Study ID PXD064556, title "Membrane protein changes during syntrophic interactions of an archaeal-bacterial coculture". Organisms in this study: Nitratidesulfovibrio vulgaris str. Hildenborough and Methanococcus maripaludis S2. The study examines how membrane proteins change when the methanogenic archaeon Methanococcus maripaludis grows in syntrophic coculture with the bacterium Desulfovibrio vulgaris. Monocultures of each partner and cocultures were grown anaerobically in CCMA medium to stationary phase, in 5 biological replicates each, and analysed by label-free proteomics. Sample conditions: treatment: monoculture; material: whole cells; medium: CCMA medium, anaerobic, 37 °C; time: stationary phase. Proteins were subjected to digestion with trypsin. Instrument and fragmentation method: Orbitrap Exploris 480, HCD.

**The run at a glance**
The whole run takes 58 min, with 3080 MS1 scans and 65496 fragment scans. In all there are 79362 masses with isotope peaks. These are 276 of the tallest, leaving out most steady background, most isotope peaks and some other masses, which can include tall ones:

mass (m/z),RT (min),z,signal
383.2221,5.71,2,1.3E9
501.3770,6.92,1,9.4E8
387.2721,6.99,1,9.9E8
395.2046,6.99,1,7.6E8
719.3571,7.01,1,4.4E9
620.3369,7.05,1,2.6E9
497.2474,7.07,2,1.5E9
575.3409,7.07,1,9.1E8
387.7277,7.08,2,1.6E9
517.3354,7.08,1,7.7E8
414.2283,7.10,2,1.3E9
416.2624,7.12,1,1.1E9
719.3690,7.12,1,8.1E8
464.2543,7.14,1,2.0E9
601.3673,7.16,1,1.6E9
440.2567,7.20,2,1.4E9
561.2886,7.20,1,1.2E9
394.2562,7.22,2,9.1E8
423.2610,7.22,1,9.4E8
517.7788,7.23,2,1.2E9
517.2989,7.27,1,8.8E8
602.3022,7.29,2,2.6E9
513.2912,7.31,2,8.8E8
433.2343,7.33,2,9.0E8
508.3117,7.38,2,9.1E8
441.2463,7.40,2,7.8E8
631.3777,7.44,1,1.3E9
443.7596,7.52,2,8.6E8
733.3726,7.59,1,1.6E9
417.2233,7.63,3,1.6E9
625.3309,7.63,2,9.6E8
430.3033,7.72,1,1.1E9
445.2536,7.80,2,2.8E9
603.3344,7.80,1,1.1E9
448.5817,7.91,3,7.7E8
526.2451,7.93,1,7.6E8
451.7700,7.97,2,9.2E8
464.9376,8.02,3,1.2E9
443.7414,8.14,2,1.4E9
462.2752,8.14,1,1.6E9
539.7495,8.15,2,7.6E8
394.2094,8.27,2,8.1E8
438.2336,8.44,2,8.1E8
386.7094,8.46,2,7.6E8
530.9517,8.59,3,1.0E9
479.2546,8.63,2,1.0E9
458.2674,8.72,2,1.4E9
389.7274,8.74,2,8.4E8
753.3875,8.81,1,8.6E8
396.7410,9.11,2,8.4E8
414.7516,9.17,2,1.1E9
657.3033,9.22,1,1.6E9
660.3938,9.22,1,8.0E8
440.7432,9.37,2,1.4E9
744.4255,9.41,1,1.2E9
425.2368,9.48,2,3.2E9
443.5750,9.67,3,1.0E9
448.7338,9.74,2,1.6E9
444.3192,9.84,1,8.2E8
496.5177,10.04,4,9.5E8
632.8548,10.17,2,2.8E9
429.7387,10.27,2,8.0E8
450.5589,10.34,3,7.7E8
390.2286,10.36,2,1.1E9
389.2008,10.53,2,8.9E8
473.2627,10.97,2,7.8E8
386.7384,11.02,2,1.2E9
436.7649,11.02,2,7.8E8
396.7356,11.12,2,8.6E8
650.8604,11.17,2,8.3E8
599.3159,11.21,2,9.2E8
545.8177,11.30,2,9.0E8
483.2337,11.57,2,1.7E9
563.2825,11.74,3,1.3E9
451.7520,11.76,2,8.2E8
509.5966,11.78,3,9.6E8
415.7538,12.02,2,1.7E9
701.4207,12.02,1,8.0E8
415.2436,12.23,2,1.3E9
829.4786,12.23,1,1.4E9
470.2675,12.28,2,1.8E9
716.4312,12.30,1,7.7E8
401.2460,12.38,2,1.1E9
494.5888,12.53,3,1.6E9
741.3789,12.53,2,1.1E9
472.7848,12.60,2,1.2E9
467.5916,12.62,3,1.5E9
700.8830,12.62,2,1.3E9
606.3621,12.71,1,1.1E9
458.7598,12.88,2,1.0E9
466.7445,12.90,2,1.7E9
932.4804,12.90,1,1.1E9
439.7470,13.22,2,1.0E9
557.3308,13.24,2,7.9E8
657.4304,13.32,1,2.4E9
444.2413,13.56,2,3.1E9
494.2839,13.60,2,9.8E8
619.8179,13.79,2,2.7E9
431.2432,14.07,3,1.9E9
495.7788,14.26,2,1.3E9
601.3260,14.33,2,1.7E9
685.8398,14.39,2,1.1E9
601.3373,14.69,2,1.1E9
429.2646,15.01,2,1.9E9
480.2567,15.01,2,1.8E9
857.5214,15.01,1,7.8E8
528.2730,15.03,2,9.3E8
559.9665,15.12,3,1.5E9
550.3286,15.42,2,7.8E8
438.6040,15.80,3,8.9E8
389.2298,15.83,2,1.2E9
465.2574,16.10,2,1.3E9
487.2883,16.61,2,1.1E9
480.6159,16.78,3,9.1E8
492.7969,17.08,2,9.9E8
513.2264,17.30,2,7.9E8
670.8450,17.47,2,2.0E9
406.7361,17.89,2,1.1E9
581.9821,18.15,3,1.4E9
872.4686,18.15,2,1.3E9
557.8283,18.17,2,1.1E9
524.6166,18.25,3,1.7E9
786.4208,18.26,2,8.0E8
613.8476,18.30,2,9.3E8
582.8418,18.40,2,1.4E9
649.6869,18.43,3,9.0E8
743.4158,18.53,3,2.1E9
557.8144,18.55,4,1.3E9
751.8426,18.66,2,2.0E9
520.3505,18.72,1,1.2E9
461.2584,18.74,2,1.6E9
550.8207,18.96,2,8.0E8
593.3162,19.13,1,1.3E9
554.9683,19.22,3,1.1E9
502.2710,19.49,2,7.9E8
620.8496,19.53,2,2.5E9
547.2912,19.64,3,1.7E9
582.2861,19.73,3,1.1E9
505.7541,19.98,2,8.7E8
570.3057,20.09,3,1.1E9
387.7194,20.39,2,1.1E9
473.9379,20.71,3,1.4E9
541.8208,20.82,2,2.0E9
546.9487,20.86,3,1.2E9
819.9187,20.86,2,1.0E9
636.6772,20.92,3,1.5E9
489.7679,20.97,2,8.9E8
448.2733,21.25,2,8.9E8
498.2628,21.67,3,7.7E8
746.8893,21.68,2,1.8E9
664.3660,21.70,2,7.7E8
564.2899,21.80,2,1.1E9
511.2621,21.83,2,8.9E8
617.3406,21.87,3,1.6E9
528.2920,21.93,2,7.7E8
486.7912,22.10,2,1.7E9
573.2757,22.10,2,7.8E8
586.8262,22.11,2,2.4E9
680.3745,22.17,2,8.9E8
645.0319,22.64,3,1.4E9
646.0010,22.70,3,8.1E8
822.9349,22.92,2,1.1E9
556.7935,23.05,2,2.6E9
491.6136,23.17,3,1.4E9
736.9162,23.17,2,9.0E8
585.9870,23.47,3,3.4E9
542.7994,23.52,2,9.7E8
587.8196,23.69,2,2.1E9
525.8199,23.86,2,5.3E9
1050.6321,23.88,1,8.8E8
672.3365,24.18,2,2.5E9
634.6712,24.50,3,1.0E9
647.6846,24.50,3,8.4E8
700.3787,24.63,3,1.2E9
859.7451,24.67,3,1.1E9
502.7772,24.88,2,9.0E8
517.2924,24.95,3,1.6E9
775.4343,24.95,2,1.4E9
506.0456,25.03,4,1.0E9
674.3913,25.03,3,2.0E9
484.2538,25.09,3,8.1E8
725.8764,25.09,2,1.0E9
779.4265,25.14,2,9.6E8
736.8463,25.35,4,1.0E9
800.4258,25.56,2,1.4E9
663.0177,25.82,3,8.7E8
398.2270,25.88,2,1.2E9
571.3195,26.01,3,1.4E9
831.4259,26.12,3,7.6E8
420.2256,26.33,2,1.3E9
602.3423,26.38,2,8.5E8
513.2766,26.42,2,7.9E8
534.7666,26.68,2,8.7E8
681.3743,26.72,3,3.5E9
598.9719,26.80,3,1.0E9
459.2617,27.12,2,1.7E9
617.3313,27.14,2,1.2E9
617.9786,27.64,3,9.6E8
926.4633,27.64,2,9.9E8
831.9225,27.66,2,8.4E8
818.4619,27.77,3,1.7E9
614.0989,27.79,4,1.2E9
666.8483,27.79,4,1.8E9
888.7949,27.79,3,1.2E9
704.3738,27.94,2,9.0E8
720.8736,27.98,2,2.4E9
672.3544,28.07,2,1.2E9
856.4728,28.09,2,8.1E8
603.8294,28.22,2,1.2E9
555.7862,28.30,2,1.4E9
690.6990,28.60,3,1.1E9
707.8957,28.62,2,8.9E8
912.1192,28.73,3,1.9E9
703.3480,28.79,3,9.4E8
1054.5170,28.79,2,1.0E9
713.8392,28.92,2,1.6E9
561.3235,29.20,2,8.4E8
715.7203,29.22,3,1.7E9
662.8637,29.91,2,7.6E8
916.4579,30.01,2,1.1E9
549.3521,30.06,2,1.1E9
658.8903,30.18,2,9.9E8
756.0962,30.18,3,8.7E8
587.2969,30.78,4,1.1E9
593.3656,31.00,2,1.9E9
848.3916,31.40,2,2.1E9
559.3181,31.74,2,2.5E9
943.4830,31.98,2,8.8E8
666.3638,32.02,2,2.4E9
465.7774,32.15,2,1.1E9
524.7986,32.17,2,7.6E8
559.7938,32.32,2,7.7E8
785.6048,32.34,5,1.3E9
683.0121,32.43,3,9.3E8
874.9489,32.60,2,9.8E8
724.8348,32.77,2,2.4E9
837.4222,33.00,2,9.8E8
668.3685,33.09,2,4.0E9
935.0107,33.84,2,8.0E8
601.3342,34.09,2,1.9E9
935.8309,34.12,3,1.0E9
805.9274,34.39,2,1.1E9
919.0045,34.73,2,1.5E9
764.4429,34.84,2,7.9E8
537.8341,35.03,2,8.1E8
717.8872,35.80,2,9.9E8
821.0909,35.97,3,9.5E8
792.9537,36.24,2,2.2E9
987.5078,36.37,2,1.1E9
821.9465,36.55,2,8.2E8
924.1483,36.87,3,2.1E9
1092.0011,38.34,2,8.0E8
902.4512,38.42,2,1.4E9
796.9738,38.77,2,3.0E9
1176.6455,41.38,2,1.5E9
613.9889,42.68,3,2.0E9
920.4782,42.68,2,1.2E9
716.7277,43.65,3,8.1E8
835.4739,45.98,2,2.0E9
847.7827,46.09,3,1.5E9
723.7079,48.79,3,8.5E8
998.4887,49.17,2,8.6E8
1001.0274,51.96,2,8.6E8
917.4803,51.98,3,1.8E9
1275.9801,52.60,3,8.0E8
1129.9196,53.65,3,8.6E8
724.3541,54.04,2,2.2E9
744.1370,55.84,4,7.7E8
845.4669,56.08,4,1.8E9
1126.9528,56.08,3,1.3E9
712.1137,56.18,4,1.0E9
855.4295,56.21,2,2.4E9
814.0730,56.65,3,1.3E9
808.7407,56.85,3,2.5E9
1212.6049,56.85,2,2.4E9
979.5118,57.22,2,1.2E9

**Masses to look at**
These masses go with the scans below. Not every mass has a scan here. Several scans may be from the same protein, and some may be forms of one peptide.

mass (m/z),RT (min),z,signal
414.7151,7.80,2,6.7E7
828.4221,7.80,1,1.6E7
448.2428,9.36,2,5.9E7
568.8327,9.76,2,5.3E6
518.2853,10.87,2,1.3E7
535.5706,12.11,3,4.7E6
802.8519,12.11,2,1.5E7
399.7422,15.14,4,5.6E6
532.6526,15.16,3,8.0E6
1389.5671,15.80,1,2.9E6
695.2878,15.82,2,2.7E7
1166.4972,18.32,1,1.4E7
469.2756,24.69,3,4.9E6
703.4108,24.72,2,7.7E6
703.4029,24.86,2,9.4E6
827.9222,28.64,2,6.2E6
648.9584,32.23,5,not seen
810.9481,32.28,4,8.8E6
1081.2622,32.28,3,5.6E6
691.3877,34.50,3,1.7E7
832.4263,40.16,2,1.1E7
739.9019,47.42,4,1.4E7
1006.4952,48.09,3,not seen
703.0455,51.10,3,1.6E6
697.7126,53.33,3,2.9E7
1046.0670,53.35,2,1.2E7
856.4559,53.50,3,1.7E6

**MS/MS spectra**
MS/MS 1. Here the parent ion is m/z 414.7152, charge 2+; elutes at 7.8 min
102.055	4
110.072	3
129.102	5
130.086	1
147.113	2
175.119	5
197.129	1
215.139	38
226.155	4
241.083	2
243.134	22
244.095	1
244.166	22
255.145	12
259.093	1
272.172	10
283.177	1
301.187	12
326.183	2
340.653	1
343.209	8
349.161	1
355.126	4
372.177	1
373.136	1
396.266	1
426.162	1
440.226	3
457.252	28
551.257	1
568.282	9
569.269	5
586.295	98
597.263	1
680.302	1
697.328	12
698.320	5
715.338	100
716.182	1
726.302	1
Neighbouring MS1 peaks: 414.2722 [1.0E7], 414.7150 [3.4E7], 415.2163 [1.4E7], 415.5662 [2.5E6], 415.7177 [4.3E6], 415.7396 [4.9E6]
Likeliest peptide: IEENAPR (98%)
Fragment assignments: y(1) 175.119, y(2) 272.172, y(3) 343.209, y(4) 457.252, y(5) 586.295, y(6) 715.338, b(2) 243.134, b(3) 372.177, y(2)-NH3 255.145, y(3)-NH3 326.183, y(4)-NH3 440.226, y(5)-H2O 568.282, y(5)-NH3 569.269, y(6)-H2O 697.328, a(2) 215.139, int EE-H2O 241.083, int EN 244.095, int EE 259.093, int EEN-H2O 355.126, int EEN 373.136, immonium E 102.055

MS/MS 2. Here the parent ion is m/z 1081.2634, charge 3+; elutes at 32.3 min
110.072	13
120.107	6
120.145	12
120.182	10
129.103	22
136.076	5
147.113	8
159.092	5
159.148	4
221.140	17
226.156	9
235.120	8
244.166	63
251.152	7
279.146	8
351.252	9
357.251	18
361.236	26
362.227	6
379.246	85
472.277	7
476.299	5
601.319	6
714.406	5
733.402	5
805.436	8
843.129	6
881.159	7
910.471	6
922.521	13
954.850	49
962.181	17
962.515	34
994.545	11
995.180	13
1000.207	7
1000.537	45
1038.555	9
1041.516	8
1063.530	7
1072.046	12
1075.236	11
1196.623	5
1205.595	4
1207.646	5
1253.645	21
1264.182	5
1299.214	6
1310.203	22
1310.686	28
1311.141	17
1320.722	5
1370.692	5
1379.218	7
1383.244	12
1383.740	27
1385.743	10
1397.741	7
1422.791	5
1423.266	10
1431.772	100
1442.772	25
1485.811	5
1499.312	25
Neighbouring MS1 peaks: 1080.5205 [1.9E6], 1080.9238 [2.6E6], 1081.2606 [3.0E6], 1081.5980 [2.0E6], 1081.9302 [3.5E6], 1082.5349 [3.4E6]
Likeliest peptide: KIHPPAHIVIVSERHEPYFYLLEDLPK as its M+1 isotope (90%)
Fragment assignments: y(1) 147.113, y(2) 244.166, y(3) 357.251, y(4) 472.277, y(5) 601.319, y(6) 714.406, y(11) 1397.741, y(14)++ 910.471, y(21)++ 1299.214, y(23)++ 1383.244, y(24)++ 1431.772, y(24)+++ 954.850, y(25)+++ 1000.537, b(3) 379.246, b(4) 476.299, b(16)++ 922.521, b(20)++ 1207.646, b(21)++ 1264.182, b(22)++ 1320.722, b(24)++ 1442.772, b(25)++ 1499.312, y(1)-H2O 129.103, y(2)-H2O 226.156, y(24)-NH3++ 1423.266, b(3)-H2O 361.236, a(3) 351.252, int HP 235.120, int IH 251.152, immonium H 110.072, immonium Y 136.076, y(23)++ M+1 1383.740

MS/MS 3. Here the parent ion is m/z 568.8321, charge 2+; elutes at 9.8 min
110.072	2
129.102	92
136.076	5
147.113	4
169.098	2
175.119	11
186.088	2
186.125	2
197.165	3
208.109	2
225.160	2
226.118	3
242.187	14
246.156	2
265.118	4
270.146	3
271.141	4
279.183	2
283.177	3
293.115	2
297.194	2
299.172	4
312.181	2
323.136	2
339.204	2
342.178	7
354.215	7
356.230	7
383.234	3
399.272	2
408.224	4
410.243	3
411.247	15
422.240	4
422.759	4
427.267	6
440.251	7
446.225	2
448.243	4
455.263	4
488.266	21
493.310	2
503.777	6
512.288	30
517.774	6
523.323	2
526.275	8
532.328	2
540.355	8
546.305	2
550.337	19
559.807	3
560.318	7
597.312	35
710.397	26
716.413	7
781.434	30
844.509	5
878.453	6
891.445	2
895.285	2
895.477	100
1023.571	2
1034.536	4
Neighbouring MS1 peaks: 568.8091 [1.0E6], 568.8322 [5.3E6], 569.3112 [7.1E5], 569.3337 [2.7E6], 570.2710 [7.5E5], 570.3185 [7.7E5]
Likeliest peptide: IKNAIADVHR (99%)
Fragment assignments: y(1) 175.119, y(2) 312.181, y(3) 411.247, y(4) 526.275, y(5) 597.312, y(6) 710.397, y(7) 781.434, y(8) 895.477, y(8)++ 448.243, y(9) 1023.571, y(9)++ 512.288, b(2) 242.187, b(3) 356.230, b(4) 427.267, b(5) 540.355, y(8)-NH3 878.453, y(9)-NH3++ 503.777, b(2)-NH3 225.160, b(3)-NH3 339.204, b(4)-NH3 410.243, b(5)-NH3 523.323, b(6)-H2O++ 297.194, a(4) 399.272, p-NH3++ 560.318, int NA 186.088, int NAI 299.172, immonium H 110.072

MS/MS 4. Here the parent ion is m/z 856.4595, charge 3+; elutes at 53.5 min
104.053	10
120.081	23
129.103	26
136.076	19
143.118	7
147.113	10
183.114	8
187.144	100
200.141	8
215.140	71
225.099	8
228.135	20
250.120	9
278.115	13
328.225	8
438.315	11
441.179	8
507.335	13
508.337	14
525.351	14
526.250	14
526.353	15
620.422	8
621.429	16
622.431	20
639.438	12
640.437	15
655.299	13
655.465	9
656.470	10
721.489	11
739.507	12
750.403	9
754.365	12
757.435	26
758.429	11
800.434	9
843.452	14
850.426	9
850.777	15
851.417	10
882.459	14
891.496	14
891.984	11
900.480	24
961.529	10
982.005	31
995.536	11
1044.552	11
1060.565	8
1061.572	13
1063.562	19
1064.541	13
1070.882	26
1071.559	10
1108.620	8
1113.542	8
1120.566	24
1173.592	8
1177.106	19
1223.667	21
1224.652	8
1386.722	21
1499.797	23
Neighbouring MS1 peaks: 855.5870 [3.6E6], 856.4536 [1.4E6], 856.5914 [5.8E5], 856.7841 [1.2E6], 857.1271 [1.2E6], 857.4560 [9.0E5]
Likeliest peptide: TLLNYYNSVLYDILKVEYSEK (90%)
Fragment assignments: y(1) 147.113, y(4) 526.250, y(5) 655.299, y(6) 754.365, y(7) 882.459, y(8) 995.536, y(9) 1108.620, y(10) 1223.667, y(11) 1386.722, y(12) 1499.797, y(12)++ 750.403, y(14)++ 843.452, y(15)++ 900.480, y(16)++ 982.005, y(18)++ 1120.566, y(19)++ 1177.106, b(2) 215.140, b(3) 328.225, y(1)-H2O 129.103, y(20)-H2O++ 1224.652, a(2) 187.144, p-NH3+++ 850.777, int LN-CO 200.141, int LN 228.135, int NY-CO 250.120, int NY 278.115, int NYY 441.179, immonium Y 136.076

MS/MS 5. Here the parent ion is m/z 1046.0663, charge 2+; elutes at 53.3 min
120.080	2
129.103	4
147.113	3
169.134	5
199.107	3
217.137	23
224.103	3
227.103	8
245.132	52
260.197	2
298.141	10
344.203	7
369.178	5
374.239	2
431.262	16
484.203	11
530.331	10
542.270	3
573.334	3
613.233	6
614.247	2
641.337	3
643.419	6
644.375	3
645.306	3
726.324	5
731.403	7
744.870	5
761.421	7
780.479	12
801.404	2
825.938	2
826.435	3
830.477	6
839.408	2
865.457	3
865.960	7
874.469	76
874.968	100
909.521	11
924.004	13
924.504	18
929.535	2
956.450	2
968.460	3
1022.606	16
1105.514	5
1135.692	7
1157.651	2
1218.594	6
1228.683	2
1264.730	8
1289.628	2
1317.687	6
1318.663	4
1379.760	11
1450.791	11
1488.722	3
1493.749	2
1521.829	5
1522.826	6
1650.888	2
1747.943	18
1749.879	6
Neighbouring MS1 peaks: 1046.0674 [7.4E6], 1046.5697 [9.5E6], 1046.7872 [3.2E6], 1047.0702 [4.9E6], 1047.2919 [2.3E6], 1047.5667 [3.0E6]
Likeliest peptide: IMVPEAADEILEHIVGNIK (99%)
Fragment assignments: y(1) 147.113, y(2) 260.197, y(3) 374.239, y(4) 431.262, y(5) 530.331, y(6) 643.419, y(7) 780.479, y(8) 909.521, y(9) 1022.606, y(10) 1135.692, y(11) 1264.730, y(12) 1379.760, y(13) 1450.791, y(14) 1521.829, y(14)++ 761.421, y(15) 1650.888, y(15)++ 825.938, y(16) 1747.943, y(16)++ 874.469, y(17)++ 924.004, b(2) 245.132, b(3) 344.203, b(6) 641.337, b(9) 956.450, y(1)-H2O 129.103, y(16)-H2O++ 865.457, y(16)-NH3++ 865.960, a(2) 217.137, int PE-CO 199.107, int PE 227.103, int PEA 298.141, int PEAA 369.178, int PEAAD 484.203, y(15)++ M+1 826.435, y(16)++ M+1 874.968, y(17)++ M+1 924.504, y(14) M+1 1522.826

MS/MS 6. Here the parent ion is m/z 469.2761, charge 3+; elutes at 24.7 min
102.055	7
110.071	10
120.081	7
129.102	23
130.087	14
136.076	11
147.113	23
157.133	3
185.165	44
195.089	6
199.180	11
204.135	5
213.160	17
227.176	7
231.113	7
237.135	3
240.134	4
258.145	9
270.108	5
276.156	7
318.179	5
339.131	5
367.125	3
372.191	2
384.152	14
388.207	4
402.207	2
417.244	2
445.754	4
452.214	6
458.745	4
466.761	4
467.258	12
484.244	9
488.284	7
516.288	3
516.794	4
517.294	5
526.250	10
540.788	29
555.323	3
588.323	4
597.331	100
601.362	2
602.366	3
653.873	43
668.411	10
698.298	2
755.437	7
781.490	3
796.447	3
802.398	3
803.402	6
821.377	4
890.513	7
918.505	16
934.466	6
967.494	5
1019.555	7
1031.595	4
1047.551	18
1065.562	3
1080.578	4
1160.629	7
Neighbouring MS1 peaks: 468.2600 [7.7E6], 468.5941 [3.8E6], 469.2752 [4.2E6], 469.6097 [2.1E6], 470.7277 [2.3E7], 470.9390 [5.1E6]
Likeliest peptide: VLLIIRGDSYEK (99%)
Fragment assignments: y(1) 147.113, y(2) 276.156, y(4) 526.250, y(6) 698.298, y(8) 967.494, y(8)++ 484.244, y(9) 1080.578, y(9)++ 540.788, y(10)++ 597.331, y(11)++ 653.873, b(2) 213.160, y(1)-H2O 129.102, y(1)-NH3 130.087, y(2)-H2O 258.145, y(10)-H2O++ 588.323, a(2) 185.165, int LL-CO 199.180, int LL 227.176, immonium E 102.055, immonium Y 136.076

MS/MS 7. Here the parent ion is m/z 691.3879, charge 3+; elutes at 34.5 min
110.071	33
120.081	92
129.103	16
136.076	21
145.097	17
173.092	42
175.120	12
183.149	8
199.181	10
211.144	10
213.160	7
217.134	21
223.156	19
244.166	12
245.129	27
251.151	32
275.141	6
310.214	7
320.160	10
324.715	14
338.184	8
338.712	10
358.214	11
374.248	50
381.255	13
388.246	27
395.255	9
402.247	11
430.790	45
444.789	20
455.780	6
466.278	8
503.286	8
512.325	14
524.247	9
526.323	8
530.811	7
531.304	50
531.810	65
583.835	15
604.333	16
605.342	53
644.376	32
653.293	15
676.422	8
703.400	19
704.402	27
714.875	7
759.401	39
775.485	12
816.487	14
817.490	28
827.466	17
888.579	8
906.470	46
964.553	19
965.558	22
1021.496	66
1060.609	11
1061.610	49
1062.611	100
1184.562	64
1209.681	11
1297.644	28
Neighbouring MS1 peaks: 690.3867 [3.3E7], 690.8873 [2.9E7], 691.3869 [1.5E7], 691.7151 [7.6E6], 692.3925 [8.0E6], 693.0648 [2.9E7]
Likeliest peptide: HLSKPLVLYDFDLENIR (90%)
Fragment assignments: y(1) 175.120, y(3) 402.247, y(5) 644.376, y(6) 759.401, y(7) 906.470, y(8) 1021.496, y(9) 1184.562, y(10) 1297.644, b(2) 251.151, b(3) 338.184, b(4) 466.278, b(6) 676.422, b(6)++ 338.712, b(7) 775.485, b(7)++ 388.246, b(8)++ 444.789, b(9)++ 526.323, b(10)++ 583.835, b(12)++ 714.875, a(2) 223.156, int PL-CO 183.149, int PL 211.144, int LV 213.160, int PLV 310.214, immonium H 110.071, immonium F 120.081, immonium Y 136.076

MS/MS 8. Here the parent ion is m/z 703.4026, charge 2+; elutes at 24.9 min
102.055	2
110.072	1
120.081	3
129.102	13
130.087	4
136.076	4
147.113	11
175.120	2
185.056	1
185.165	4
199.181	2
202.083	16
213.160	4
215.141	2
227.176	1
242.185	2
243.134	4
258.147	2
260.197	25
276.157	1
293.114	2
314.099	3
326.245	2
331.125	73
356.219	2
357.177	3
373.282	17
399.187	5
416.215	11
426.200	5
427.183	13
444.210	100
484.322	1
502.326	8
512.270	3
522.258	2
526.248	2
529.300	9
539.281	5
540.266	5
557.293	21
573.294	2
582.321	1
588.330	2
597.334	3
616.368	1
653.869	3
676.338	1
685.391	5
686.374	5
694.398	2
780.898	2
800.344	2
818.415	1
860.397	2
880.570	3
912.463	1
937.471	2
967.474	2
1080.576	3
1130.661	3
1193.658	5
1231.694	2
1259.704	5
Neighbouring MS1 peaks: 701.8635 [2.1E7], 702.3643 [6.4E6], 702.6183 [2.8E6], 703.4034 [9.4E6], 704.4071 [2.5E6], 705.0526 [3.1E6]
The same neutral mass as scan 6, at another charge and at about the same time. Shared peaks include that scan's b(2), y(1), y(2), y(4), y(8), y(9), y(10)++ and y(11)++.
Likeliest peptide: VLLIIRGDSYEK (90%)
Fragment assignments: y(1) 147.113, y(2) 276.157, y(4) 526.248, y(8) 967.474, y(9) 1080.576, y(10) 1193.658, y(10)++ 597.334, y(11)++ 653.869, b(2) 213.160, b(3) 326.245, b(8) 880.570, b(10) 1130.661, b(11) 1259.704, y(1)-H2O 129.102, y(1)-NH3 130.087, y(2)-H2O 258.147, y(10)-H2O++ 588.330, a(2) 185.165, p-H2O++ 694.398, immonium E 102.055, immonium Y 136.076

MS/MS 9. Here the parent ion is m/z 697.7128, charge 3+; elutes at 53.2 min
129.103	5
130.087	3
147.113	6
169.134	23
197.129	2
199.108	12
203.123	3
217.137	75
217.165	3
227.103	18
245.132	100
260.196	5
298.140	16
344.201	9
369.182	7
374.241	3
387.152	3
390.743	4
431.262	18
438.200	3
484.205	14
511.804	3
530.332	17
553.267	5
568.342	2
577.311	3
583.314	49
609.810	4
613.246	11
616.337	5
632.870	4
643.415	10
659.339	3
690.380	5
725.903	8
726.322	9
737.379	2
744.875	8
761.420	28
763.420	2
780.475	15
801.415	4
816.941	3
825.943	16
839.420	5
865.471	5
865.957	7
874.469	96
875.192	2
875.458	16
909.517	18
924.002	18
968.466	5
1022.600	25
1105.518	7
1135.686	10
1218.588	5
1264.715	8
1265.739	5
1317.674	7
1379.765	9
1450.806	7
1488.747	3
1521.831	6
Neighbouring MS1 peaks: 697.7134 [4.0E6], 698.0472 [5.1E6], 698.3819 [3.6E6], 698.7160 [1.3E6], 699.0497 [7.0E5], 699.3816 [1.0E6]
The same neutral mass as scan 5, at another charge and at about the same time. Recurring here: scan 5's y(10), y(12), y(13), y(14), y(14)++, y(15)++, y(16)++ and y(17)++.
Likeliest peptide: IMVPEAADEILEHIVGNIK (99%)
Fragment assignments: y(1) 147.113, y(2) 260.196, y(3) 374.241, y(4) 431.262, y(5) 530.332, y(6) 643.415, y(7) 780.475, y(7)++ 390.743, y(8) 909.517, y(9) 1022.600, y(9)++ 511.804, y(10) 1135.686, y(10)++ 568.342, y(11)++ 632.870, y(12) 1379.765, y(12)++ 690.380, y(13) 1450.806, y(13)++ 725.903, y(14) 1521.831, y(14)++ 761.420, y(15)++ 825.943, y(16)++ 874.469, y(16)+++ 583.314, y(17)++ 924.002, y(17)+++ 616.337, b(2) 245.132, b(3) 344.201, y(1)-H2O 129.103, y(1)-NH3 130.087, y(15)-H2O++ 816.941, y(16)-H2O++ 865.471, y(16)-NH3++ 865.957, a(2) 217.137, int VP-CO 169.134, int VP 197.129, int PE-CO 199.108, int PE 227.103, int PEA 298.140, int EAAD 387.152, int PEAAD 484.205, int PEAADE 613.246

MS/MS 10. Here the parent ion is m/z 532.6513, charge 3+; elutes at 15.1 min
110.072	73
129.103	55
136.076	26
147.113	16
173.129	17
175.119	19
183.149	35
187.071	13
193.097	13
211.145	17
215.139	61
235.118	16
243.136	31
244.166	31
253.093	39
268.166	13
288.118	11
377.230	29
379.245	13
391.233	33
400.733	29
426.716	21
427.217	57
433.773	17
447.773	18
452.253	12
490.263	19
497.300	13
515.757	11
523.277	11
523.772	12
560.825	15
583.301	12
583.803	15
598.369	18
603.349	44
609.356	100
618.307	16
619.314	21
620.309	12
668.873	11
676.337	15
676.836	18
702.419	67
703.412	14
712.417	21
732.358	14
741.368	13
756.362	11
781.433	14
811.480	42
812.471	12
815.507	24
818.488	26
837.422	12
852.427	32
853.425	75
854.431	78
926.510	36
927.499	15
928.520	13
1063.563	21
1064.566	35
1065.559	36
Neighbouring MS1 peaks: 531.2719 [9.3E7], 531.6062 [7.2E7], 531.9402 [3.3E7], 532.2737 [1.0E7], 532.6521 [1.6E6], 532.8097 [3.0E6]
Likeliest peptide: KIHPPAHIVIVSER (99%)
Fragment assignments: y(1) 175.119, y(4) 490.263, y(5) 603.349, y(6) 702.419, y(7) 815.507, y(10)++ 560.825, y(11)++ 609.356, b(3) 379.245, b(7) 781.433, b(7)++ 391.233, b(8)++ 447.773, b(9)++ 497.300, y(12)-H2O++ 668.873, immonium H 110.072

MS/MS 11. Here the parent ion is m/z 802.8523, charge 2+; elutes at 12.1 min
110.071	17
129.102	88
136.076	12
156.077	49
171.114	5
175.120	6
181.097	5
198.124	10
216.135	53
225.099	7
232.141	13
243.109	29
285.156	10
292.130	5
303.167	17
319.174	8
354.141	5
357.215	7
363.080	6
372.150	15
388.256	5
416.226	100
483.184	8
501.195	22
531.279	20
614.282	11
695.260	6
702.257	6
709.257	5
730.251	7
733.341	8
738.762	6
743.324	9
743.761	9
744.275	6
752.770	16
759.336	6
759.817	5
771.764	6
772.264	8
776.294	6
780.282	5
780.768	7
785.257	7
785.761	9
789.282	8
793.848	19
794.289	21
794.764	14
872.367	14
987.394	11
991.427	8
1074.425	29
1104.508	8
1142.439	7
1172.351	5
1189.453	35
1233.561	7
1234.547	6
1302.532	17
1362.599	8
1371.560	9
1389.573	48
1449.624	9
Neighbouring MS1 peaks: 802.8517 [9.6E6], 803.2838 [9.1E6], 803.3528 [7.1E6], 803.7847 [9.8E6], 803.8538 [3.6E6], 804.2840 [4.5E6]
Likeliest peptide: SKSLDSDEEIEESH (99%)
Fragment assignments: y(1) 156.077, y(2) 243.109, y(3) 372.150, y(4) 501.195, y(5) 614.282, y(6) 743.324, y(7) 872.367, y(8) 987.394, y(9) 1074.425, y(10) 1189.453, y(11) 1302.532, y(12) 1389.573, y(13)++ 759.336, b(2) 216.135, b(3) 303.167, b(5) 531.279, b(7) 733.341, b(9) 991.427, b(10) 1104.508, b(11) 1233.561, b(12) 1362.599, b(13) 1449.624, y(2)-H2O 225.099, y(3)-H2O 354.141, y(4)-H2O 483.184, y(12)-H2O 1371.560, b(2)-H2O 198.124, b(3)-H2O 285.156, p-H2O++ 793.848, immonium H 110.071

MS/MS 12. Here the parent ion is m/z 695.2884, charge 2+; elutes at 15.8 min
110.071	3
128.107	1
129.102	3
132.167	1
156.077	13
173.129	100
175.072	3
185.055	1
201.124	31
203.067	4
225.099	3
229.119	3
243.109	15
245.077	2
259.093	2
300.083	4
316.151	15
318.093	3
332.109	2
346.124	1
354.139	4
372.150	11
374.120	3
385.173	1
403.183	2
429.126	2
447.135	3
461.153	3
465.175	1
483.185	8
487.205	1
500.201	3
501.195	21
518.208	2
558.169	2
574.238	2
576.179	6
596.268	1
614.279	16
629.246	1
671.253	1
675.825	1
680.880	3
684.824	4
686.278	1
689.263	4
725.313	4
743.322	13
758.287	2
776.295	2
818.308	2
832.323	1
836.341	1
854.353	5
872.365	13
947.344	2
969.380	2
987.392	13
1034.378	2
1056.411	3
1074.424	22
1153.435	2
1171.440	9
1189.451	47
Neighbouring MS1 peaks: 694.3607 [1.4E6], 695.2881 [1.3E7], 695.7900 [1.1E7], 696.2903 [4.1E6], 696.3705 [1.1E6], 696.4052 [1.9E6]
Relative to scan 11, the neutral mass is about 215.13 Da lighter. Shared peaks include scan 11's y(3), y(4), y(5), y(6), y(7), y(8), y(9) and y(10). Moved by the same mass: that scan's b(5) to 316.151 (b(3) here), b(7) to 518.208 (b(5) here), b(9) to 776.295 (b(7) here).
Likeliest peptide: SLDSDEEIEESH (99%)
Fragment assignments: y(1) 156.077, y(2) 243.109, y(3) 372.150, y(4) 501.195, y(5) 614.279, y(6) 743.322, y(7) 872.365, y(8) 987.392, y(9) 1074.424, y(10) 1189.451, b(2) 201.124, b(3) 316.151, b(4) 403.183, b(5) 518.208, b(7) 776.295, y(2)-H2O 225.099, y(3)-H2O 354.139, y(4)-H2O 483.185, y(5)-H2O 596.268, y(6)-H2O 725.313, y(7)-H2O 854.353, y(8)-H2O 969.380, y(9)-H2O 1056.411, y(10)-H2O 1171.440, b(4)-H2O 385.173, b(5)-H2O 500.201, b(6)-H2O 629.246, b(7)-H2O 758.287, a(2) 173.129, p-H2O++ 686.278, int DS-CO 175.072, int DS-H2O 185.055, int DS 203.067, int LD 229.119, int DE 245.077, int EE 259.093, int DSD-H2O 300.083, int DSD 318.093, int SDE 332.109, int EES 346.124, int DEE 374.120, int DSDE 447.135, int SDEE 461.153, int DEEI 487.205, immonium H 110.071

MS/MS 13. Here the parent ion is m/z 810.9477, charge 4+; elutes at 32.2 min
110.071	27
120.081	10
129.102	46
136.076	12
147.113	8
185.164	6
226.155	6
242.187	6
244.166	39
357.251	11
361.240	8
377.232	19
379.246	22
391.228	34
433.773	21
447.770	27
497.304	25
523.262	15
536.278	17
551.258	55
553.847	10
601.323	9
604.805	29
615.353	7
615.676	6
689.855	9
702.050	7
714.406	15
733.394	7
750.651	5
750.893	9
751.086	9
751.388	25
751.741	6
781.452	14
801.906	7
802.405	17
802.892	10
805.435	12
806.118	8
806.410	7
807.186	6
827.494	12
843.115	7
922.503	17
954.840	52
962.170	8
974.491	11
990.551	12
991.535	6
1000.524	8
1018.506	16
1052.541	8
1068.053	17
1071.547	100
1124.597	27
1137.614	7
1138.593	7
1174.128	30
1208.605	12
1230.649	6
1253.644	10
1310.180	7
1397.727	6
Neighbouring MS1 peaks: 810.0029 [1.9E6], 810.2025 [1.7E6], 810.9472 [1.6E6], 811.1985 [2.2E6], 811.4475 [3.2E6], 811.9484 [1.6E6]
Compared with scan 10, this peptide measures about 1644.83 Da heavier. Shared peaks include that scan's b(3), b(7)++, b(8)++ and b(9)++.
Likeliest peptide: KIHPPAHIVIVSERHEPYFYLLEDLPK (99%)
Fragment assignments: y(1) 147.113, y(2) 244.166, y(3) 357.251, y(5) 601.323, y(6) 714.406, y(7) 827.494, y(8) 990.551, y(9) 1137.614, y(11) 1397.727, y(16)++ 1018.506, y(17)++ 1068.053, y(18)++ 1124.597, y(19)++ 1174.128, y(20)++ 1230.649, y(24)+++ 954.840, y(25)+++ 1000.524, y(25)++++ 750.651, b(2) 242.187, b(3) 379.246, b(7) 781.452, b(7)++ 391.228, b(8)++ 447.770, b(9)++ 497.304, b(10)++ 553.847, b(16)++ 922.503, b(16)+++ 615.353, b(18)+++ 702.050, b(19)+++ 751.086, b(20)+++ 805.435, b(21)+++ 843.115, b(24)+++ 962.170, y(1)-H2O 129.102, y(2)-H2O 226.155, b(3)-H2O 361.240, immonium H 110.071, immonium F 120.081, immonium Y 136.076

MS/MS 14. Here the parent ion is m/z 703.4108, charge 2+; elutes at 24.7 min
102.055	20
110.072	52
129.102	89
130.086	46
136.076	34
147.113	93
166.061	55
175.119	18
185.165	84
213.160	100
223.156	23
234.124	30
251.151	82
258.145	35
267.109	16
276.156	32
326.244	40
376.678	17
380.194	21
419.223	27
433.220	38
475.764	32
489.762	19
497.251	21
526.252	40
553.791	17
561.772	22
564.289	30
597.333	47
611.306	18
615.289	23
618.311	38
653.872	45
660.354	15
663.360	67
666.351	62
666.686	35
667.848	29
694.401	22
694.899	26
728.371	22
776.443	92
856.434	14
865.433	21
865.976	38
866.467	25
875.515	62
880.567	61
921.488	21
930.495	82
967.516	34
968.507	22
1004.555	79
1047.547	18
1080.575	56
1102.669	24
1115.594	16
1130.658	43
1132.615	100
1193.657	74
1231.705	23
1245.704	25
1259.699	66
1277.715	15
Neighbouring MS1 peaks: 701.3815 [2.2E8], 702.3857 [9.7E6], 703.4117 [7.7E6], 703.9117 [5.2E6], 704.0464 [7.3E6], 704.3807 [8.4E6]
The same neutral mass as scan 6, at another charge and at about the same time. The peaks in common include scan 6's b(2), y(1), y(2), y(4), y(9), y(10)++ and y(11)++.
Likeliest peptide: VLLIIRGDSYEK (99%)
Fragment assignments: y(1) 147.113, y(2) 276.156, y(4) 526.252, y(9) 1080.575, y(10) 1193.657, y(10)++ 597.333, y(11)++ 653.872, b(2) 213.160, b(3) 326.244, b(8) 880.567, b(10) 1130.658, b(11) 1259.699, y(1)-H2O 129.102, y(1)-NH3 130.086, y(2)-H2O 258.145, a(2) 185.165, a(10) 1102.669, a(11) 1231.705, p-H2O++ 694.401, p-NH3++ 694.899, immonium E 102.055, immonium Y 136.076
Probably co-isolated: IHEKYGHIQEVIVQNFR/3 at m/z 704.05, with y(1) 175.119, b(2) 251.151, b(3) 380.194, y(4) 564.289, y(5) 663.360, b(6) 728.371, y(6) 776.443, b(7) 865.433, y(7) 875.515, y(8) 1004.555, y(9) 1132.615, y(10) 1245.704

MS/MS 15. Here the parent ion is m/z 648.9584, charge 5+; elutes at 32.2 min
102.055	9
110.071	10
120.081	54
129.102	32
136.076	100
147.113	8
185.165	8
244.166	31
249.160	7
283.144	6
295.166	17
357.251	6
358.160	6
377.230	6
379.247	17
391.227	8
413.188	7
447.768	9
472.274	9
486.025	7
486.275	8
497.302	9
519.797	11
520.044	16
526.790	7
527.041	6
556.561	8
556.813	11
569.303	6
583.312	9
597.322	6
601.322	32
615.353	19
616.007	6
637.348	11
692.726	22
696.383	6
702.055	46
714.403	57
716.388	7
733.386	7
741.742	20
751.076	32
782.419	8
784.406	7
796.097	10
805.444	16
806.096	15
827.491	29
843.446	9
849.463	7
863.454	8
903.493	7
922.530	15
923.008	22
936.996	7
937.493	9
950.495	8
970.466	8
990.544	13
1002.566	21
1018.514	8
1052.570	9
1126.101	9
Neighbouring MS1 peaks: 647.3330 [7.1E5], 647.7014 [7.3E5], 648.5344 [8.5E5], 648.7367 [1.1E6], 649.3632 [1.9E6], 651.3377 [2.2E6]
Same neutral mass as scan 13, at another charge and at about the same time. Shared peaks include scan 13's y(1), y(2), y(3), y(5), y(6), y(7), y(8) and y(16)++.
Likeliest peptide: KIHPPAHIVIVSERHEPYFYLLEDLPK (99%)
Fragment assignments: y(1) 147.113, y(2) 244.166, y(3) 357.251, y(4) 472.274, y(5) 601.322, y(6) 714.403, y(7) 827.491, y(8) 990.544, y(9)++ 569.303, y(16)++ 1018.514, b(3) 379.247, b(7)++ 391.227, b(8)++ 447.768, b(9)++ 497.302, b(16)++ 922.530, b(16)+++ 615.353, b(18)++ 1052.570, b(18)+++ 702.055, b(19)++ 1126.101, b(19)+++ 751.076, b(20)+++ 805.444, y(1)-H2O 129.102, y(5)-H2O 583.312, y(6)-H2O 696.383, int LED 358.160, immonium E 102.055, immonium H 110.071, immonium F 120.081, immonium Y 136.076

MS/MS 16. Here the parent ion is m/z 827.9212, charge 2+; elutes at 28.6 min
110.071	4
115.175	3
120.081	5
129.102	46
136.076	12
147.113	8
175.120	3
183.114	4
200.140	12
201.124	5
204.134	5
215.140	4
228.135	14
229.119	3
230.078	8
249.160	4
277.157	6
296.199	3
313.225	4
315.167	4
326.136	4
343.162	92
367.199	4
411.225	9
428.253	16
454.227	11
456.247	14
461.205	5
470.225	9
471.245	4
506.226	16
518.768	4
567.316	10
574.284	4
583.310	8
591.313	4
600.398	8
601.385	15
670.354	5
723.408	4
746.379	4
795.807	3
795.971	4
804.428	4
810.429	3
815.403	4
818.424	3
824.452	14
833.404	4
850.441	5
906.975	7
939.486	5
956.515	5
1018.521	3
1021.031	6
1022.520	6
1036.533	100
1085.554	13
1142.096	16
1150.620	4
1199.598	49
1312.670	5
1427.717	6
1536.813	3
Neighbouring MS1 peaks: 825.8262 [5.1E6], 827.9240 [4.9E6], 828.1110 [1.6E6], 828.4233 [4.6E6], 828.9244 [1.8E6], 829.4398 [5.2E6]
Likeliest peptide: INDIYPDTGVISYGK (99%)
Fragment assignments: y(1) 147.113, y(2) 204.134, y(3) 367.199, y(4) 454.227, y(5) 567.316, y(7) 723.408, y(8) 824.452, y(9) 939.486, y(10) 1036.533, y(10)++ 518.768, y(11) 1199.598, y(12) 1312.670, y(13) 1427.717, b(2) 228.135, b(3) 343.162, b(4) 456.247, y(1)-H2O 129.102, y(10)-H2O 1018.521, b(3)-NH3 326.136, a(2) 200.140, a(3) 315.167, a(4) 428.253, int IS-H2O 183.114, int IS 201.124, int DI 229.119, int ND 230.078, int IY-CO 249.160, int IY 277.157, int PDTGV 470.225, int NDIY 506.226, int PDTGVI 583.310, immonium Y 136.076

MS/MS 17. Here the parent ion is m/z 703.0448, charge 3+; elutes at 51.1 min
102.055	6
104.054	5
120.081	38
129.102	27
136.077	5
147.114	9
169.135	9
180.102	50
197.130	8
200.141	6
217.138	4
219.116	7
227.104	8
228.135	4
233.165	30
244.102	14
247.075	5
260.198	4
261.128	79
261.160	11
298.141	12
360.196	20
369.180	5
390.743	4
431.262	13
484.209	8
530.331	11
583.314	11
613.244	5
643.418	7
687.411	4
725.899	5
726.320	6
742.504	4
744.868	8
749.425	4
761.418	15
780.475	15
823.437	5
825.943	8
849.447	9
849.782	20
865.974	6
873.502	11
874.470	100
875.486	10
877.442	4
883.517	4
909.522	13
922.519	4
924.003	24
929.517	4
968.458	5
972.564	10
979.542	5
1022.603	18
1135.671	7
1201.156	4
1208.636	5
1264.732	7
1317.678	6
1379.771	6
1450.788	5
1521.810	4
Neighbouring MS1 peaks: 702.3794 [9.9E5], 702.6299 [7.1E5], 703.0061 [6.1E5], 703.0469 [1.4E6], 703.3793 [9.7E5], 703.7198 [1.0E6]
Against scan 5, the neutral mass is about 15.99 Da heavier. Shared peaks include scan 5's y(9), y(11), y(12), y(13), y(14)++, y(15)++, y(16)++ and y(17)++. Shifted by that mass: that scan's b(2) to 261.128, b(3) to 360.196.
Likeliest peptide: IM(+15.99)VPEAADEILEHIVGNIK (99%)
Fragment assignments: y(1) 147.114, y(2) 260.198, y(4) 431.262, y(5) 530.331, y(6) 643.418, y(7) 780.475, y(7)++ 390.743, y(8) 909.522, y(9) 1022.603, y(11) 1264.732, y(12) 1379.771, y(13) 1450.788, y(13)++ 725.899, y(14)++ 761.418, y(15)++ 825.943, y(16)++ 874.470, y(16)+++ 583.314, y(17)++ 924.003, b(2) 261.128, b(3) 360.196, y(1)-H2O 129.102, b(2)-CH4SO 197.130, int NI-CO 200.141, int PE 227.104, int NI 228.135, int PEA 298.141, int PEAA 369.180, int PEAAD 484.209, int PEAADE 613.244, immonium E 102.055, immonium M 104.054

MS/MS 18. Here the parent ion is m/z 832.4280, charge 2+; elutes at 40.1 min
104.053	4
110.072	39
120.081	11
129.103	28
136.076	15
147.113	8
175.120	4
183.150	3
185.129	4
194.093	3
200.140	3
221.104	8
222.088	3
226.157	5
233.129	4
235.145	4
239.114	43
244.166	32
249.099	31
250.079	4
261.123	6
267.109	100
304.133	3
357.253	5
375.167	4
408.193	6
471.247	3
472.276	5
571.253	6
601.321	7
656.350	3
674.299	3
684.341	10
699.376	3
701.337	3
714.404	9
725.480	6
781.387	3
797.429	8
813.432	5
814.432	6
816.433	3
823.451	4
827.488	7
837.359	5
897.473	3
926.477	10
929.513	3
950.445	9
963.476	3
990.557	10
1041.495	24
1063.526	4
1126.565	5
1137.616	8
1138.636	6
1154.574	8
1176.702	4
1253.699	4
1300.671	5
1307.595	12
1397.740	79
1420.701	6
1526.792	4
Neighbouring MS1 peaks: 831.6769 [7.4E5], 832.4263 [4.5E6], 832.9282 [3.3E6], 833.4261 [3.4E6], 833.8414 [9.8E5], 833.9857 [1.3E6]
Relative to scan 15, the neutral mass is about 1576.91 Da lighter. Shared peaks include that scan's y(1), y(2), y(3), y(4), y(5), y(6), y(7) and y(8).
Likeliest peptide: HEPYFYLLEDLPK (99%)
Fragment assignments: y(1) 147.113, y(2) 244.166, y(3) 357.253, y(4) 472.276, y(5) 601.321, y(6) 714.404, y(7) 827.488, y(8) 990.557, y(9) 1137.616, y(10) 1300.671, y(11) 1397.740, y(11)++ 699.376, y(12) 1526.792, b(2) 267.109, b(5) 674.299, b(6) 837.359, b(7) 950.445, b(8) 1063.526, b(10) 1307.595, b(11) 1420.701, y(1)-H2O 129.103, y(2)-H2O 226.157, b(2)-H2O 249.099, a(2) 239.114, int PY-CO 233.129, int PY 261.123, int PYF 408.193, int LLED 471.247, int PYFY 571.253, int PYFYL 684.341, int PYFYLL 797.429, immonium H 110.072, immonium F 120.081, immonium Y 136.076

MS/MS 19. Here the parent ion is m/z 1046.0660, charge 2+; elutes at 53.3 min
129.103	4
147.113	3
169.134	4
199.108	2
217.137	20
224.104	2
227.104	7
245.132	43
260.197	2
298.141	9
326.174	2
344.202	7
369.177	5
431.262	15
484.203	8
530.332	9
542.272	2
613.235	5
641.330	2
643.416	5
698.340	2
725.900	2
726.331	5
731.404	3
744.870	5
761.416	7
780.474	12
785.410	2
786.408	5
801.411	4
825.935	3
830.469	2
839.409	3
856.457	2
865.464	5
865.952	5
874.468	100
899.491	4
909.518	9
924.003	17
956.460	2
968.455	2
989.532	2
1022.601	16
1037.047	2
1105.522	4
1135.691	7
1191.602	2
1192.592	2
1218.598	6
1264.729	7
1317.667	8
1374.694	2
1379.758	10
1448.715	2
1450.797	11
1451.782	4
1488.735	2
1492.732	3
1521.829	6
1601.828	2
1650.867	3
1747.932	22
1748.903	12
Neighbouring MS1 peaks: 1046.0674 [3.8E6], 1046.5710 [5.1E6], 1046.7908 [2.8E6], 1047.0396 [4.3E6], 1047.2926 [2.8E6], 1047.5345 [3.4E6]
The same precursor as scan 5 and at about the same time. The peaks in common include that scan's y(13), y(14), y(14)++, y(15), y(15)++, y(16), y(16)++ and y(17)++.
Likeliest peptide: IMVPEAADEILEHIVGNIK (99%)
Fragment assignments: y(1) 147.113, y(2) 260.197, y(4) 431.262, y(5) 530.332, y(6) 643.416, y(7) 780.474, y(8) 909.518, y(9) 1022.601, y(10) 1135.691, y(11) 1264.729, y(12) 1379.758, y(13) 1450.797, y(13)++ 725.900, y(14) 1521.829, y(14)++ 761.416, y(15) 1650.867, y(15)++ 825.935, y(16) 1747.932, y(16)++ 874.468, y(17)++ 924.003, b(2) 245.132, b(3) 344.202, b(6) 641.330, b(13) 1448.715, y(1)-H2O 129.103, y(16)-H2O++ 865.464, y(16)-NH3++ 865.952, a(2) 217.137, int PE-CO 199.108, int PE 227.104, int PEA 298.141, int VPE 326.174, int PEAA 369.177, int PEAAD 484.203

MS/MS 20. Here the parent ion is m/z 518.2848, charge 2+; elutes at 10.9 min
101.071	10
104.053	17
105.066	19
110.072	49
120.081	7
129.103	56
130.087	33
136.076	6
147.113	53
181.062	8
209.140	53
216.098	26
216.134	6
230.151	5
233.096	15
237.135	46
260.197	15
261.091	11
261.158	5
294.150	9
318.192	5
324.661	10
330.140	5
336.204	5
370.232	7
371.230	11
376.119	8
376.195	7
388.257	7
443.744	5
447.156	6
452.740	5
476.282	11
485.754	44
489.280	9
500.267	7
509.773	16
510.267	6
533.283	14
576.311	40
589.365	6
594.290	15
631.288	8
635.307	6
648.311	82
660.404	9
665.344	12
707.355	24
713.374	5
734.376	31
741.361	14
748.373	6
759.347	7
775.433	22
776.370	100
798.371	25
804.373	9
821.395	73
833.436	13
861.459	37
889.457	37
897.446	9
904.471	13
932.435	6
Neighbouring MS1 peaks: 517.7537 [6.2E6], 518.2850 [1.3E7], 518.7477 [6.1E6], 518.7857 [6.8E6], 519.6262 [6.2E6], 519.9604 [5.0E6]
Likeliest peptide: RVNYDQIK (55%)
Fragment assignments: y(1) 147.113, y(2) 260.197, y(3) 388.257, b(4) 533.283, b(5) 648.311, b(5)++ 324.661, b(6) 776.370, b(7) 889.457, y(1)-H2O 129.103, y(1)-NH3 130.087, y(3)-NH3 371.230, y(7)-H2O 861.459, b(5)-NH3 631.288, b(6)-NH3 759.347, a(6) 748.373, p-NH3++ 509.773, immonium Q 101.071, immonium Y 136.076
Probably co-isolated: HVVEEFM(+15.99)K/2 at m/z 517.75, with b(2) 237.135, y(2) 294.150, b(3) 336.204, b(5) 594.290, b(6) 741.361, y(6) 798.371, y(7) 897.446

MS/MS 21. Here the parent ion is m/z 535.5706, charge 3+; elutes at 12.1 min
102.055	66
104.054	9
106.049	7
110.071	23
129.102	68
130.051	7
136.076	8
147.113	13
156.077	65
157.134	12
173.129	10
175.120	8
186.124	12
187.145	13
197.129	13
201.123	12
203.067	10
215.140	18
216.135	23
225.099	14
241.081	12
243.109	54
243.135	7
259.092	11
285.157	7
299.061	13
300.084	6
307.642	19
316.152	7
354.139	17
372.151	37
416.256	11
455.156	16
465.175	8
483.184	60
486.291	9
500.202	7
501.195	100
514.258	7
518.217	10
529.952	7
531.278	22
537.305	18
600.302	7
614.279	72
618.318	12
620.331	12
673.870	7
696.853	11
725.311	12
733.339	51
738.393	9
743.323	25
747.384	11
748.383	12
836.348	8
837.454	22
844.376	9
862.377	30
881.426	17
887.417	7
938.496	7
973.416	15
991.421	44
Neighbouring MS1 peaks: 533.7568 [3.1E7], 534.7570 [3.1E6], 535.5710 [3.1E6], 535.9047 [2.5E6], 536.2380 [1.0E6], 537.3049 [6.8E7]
Same neutral mass as scan 11, in a different charge state and at about the same time. The peaks in common include scan 11's b(7), b(9), y(1), y(2), y(3), y(4), y(5) and y(6).
Likeliest peptide: SKSLDSDEEIEESH (99%)
Fragment assignments: y(1) 156.077, y(2) 243.109, y(3) 372.151, y(4) 501.195, y(5) 614.279, y(5)++ 307.642, y(6) 743.323, b(2) 216.135, b(4) 416.256, b(5) 531.278, b(6) 618.318, b(7) 733.339, b(8) 862.377, b(9) 991.421, b(13)++ 725.311, y(2)-H2O 225.099, y(3)-H2O 354.139, y(4)-H2O 483.184, b(3)-H2O 285.157, b(5)-NH3 514.258, b(6)-H2O 600.302, b(8)-H2O 844.376, b(9)-H2O 973.416, int SL-CO 173.129, int SL 201.123, int DS 203.067, int EI-CO 215.140, int EE-H2O 241.081, int EI 243.135, int EE 259.092, int SLD 316.152, immonium E 102.055, immonium H 110.071

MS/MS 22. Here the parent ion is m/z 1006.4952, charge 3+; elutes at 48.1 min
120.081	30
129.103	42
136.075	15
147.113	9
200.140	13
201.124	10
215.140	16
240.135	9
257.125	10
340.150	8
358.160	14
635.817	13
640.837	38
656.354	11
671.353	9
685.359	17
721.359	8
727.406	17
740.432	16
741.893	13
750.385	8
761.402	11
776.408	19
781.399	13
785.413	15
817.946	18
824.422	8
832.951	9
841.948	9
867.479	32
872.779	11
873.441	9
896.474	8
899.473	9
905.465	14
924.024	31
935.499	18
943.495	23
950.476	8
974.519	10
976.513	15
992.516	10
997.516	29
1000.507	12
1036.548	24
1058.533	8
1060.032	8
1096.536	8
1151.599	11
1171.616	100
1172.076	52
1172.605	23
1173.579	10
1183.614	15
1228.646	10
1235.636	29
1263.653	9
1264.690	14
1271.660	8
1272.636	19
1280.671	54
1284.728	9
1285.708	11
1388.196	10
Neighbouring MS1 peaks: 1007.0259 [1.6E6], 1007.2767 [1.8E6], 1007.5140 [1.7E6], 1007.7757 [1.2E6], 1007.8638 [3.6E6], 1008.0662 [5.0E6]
Likeliest peptide: EIDIDSIIKMDTDTFPFTFNNIDGKK (85%)
Fragment assignments: y(1) 147.113, y(8) 935.499, y(9) 1036.548, y(10) 1183.614, y(11) 1280.671, y(11)++ 640.837, y(24)++ 1388.196, b(3) 358.160, b(8) 899.473, y(1)-H2O 129.103, y(11)-NH3 1263.653, b(3)-H2O 340.150, a(2) 215.140, p-H2O+++ 1000.507, immonium F 120.081

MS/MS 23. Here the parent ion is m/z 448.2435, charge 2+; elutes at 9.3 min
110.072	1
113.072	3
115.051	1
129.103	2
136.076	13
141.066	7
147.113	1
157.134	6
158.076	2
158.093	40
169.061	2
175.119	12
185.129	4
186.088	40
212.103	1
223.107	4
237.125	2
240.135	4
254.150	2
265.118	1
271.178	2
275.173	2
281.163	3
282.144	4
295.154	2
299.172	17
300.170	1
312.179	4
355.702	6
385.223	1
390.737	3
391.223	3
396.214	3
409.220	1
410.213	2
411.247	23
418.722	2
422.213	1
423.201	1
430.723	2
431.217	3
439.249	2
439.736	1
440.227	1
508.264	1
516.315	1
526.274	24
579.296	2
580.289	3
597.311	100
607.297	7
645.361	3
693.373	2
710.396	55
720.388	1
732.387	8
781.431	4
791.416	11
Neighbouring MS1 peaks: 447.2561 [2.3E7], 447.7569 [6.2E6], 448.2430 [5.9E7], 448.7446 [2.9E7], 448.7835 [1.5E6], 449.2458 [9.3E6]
Compared with scan 3, this peptide measures about 241.18 Da lighter. The peaks in common include that scan's y(1), y(2), y(3), y(4), y(5), y(6) and y(7). Shifted by that mass: scan 3's b(4) to 186.088 (b(2) here), b(5) to 299.172 (b(3) here).
Likeliest peptide: NAIADVHR (98%)
Fragment assignments: y(1) 175.119, y(2) 312.179, y(3) 411.247, y(4) 526.274, y(5) 597.311, y(6) 710.396, y(6)++ 355.702, y(7) 781.431, y(7)++ 391.223, b(2) 186.088, b(3) 299.172, y(2)-NH3 295.154, y(4)-H2O 508.264, y(5)-H2O 579.296, y(5)-NH3 580.289, y(6)-NH3 693.373, b(2)-NH3 169.061, b(3)-H2O 281.163, b(3)-NH3 282.144, a(2) 158.093, a(3) 271.178, int AI-CO 157.134, int AI 185.129, int ADVH 423.201, immonium H 110.072

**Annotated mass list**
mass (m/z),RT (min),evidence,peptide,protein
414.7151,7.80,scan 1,IEENAPR,DUF356 domain-containing protein (Q6LX79)
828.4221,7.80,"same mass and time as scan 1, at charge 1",IEENAPR,DUF356 domain-containing protein (Q6LX79)
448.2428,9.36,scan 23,NAIADVHR,DUF356 domain-containing protein (Q6LX79)
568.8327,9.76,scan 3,IKNAIADVHR,DUF356 domain-containing protein (Q6LX79)
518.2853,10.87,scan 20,RVNYDQIK (uncertain),"tiaS, if the peptide is right"
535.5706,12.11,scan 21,SKSLDSDEEIEESH,DUF356 domain-containing protein (Q6LX79)
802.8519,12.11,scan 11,SKSLDSDEEIEESH,DUF356 domain-containing protein (Q6LX79)
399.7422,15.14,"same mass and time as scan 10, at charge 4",KIHPPAHIVIVSER,DUF356 domain-containing protein (Q6LX79)
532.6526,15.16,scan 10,KIHPPAHIVIVSER,DUF356 domain-containing protein (Q6LX79)
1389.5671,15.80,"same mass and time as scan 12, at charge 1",SLDSDEEIEESH,DUF356 domain-containing protein (Q6LX79)
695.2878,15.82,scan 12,SLDSDEEIEESH,DUF356 domain-containing protein (Q6LX79)
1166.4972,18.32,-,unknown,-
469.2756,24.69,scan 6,VLLIIRGDSYEK,DUF356 domain-containing protein (Q6LX79)
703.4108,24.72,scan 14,VLLIIRGDSYEK,DUF356 domain-containing protein (Q6LX79)
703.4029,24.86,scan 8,VLLIIRGDSYEK,DUF356 domain-containing protein (Q6LX79)
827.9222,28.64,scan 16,INDIYPDTGVISYGK,tiaS
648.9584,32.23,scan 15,KIHPPAHIVIVSERHEPYFYLLEDLPK,DUF356 domain-containing protein (Q6LX79)
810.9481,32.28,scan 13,KIHPPAHIVIVSERHEPYFYLLEDLPK,DUF356 domain-containing protein (Q6LX79)
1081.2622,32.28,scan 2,KIHPPAHIVIVSERHEPYFYLLEDLPK as its M+1 isotope,DUF356 domain-containing protein (Q6LX79)
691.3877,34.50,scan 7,HLSKPLVLYDFDLENIR,tiaS
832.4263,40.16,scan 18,HEPYFYLLEDLPK,DUF356 domain-containing protein (Q6LX79)
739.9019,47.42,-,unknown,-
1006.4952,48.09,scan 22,EIDIDSIIKMDTDTFPFTFNNIDGKK,tiaS
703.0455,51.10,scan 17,IM(+15.99)VPEAADEILEHIVGNIK,DUF356 domain-containing protein (Q6LX79)
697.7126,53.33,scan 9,IMVPEAADEILEHIVGNIK,DUF356 domain-containing protein (Q6LX79)
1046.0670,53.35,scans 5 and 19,IMVPEAADEILEHIVGNIK,DUF356 domain-containing protein (Q6LX79)
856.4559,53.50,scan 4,TLLNYYNSVLYDILKVEYSEK,tiaS

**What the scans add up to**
- Scans 1, 2, 3, 5, 6, 8, 9, 10, 11, 12, 13, 14, 15, 17, 18, 19, 21 and 23: 10 peptides of DUF356 domain-containing protein (MMP1473, Q6LX79). These scans cover residues 2-23, 35-53, 64-70, 77-103 and 113-126 of its 126 residues.
- Scans 4, 7, 16 and 22: 4 peptides of tRNA(Ile2) 2-agmatinylcytidine synthetase TiaS (tiaS, Q6LZK9). These scans cover residues 111-131, 180-205, 261-275 and 408-424 of its 424 residues. Scan 20 may belong here too.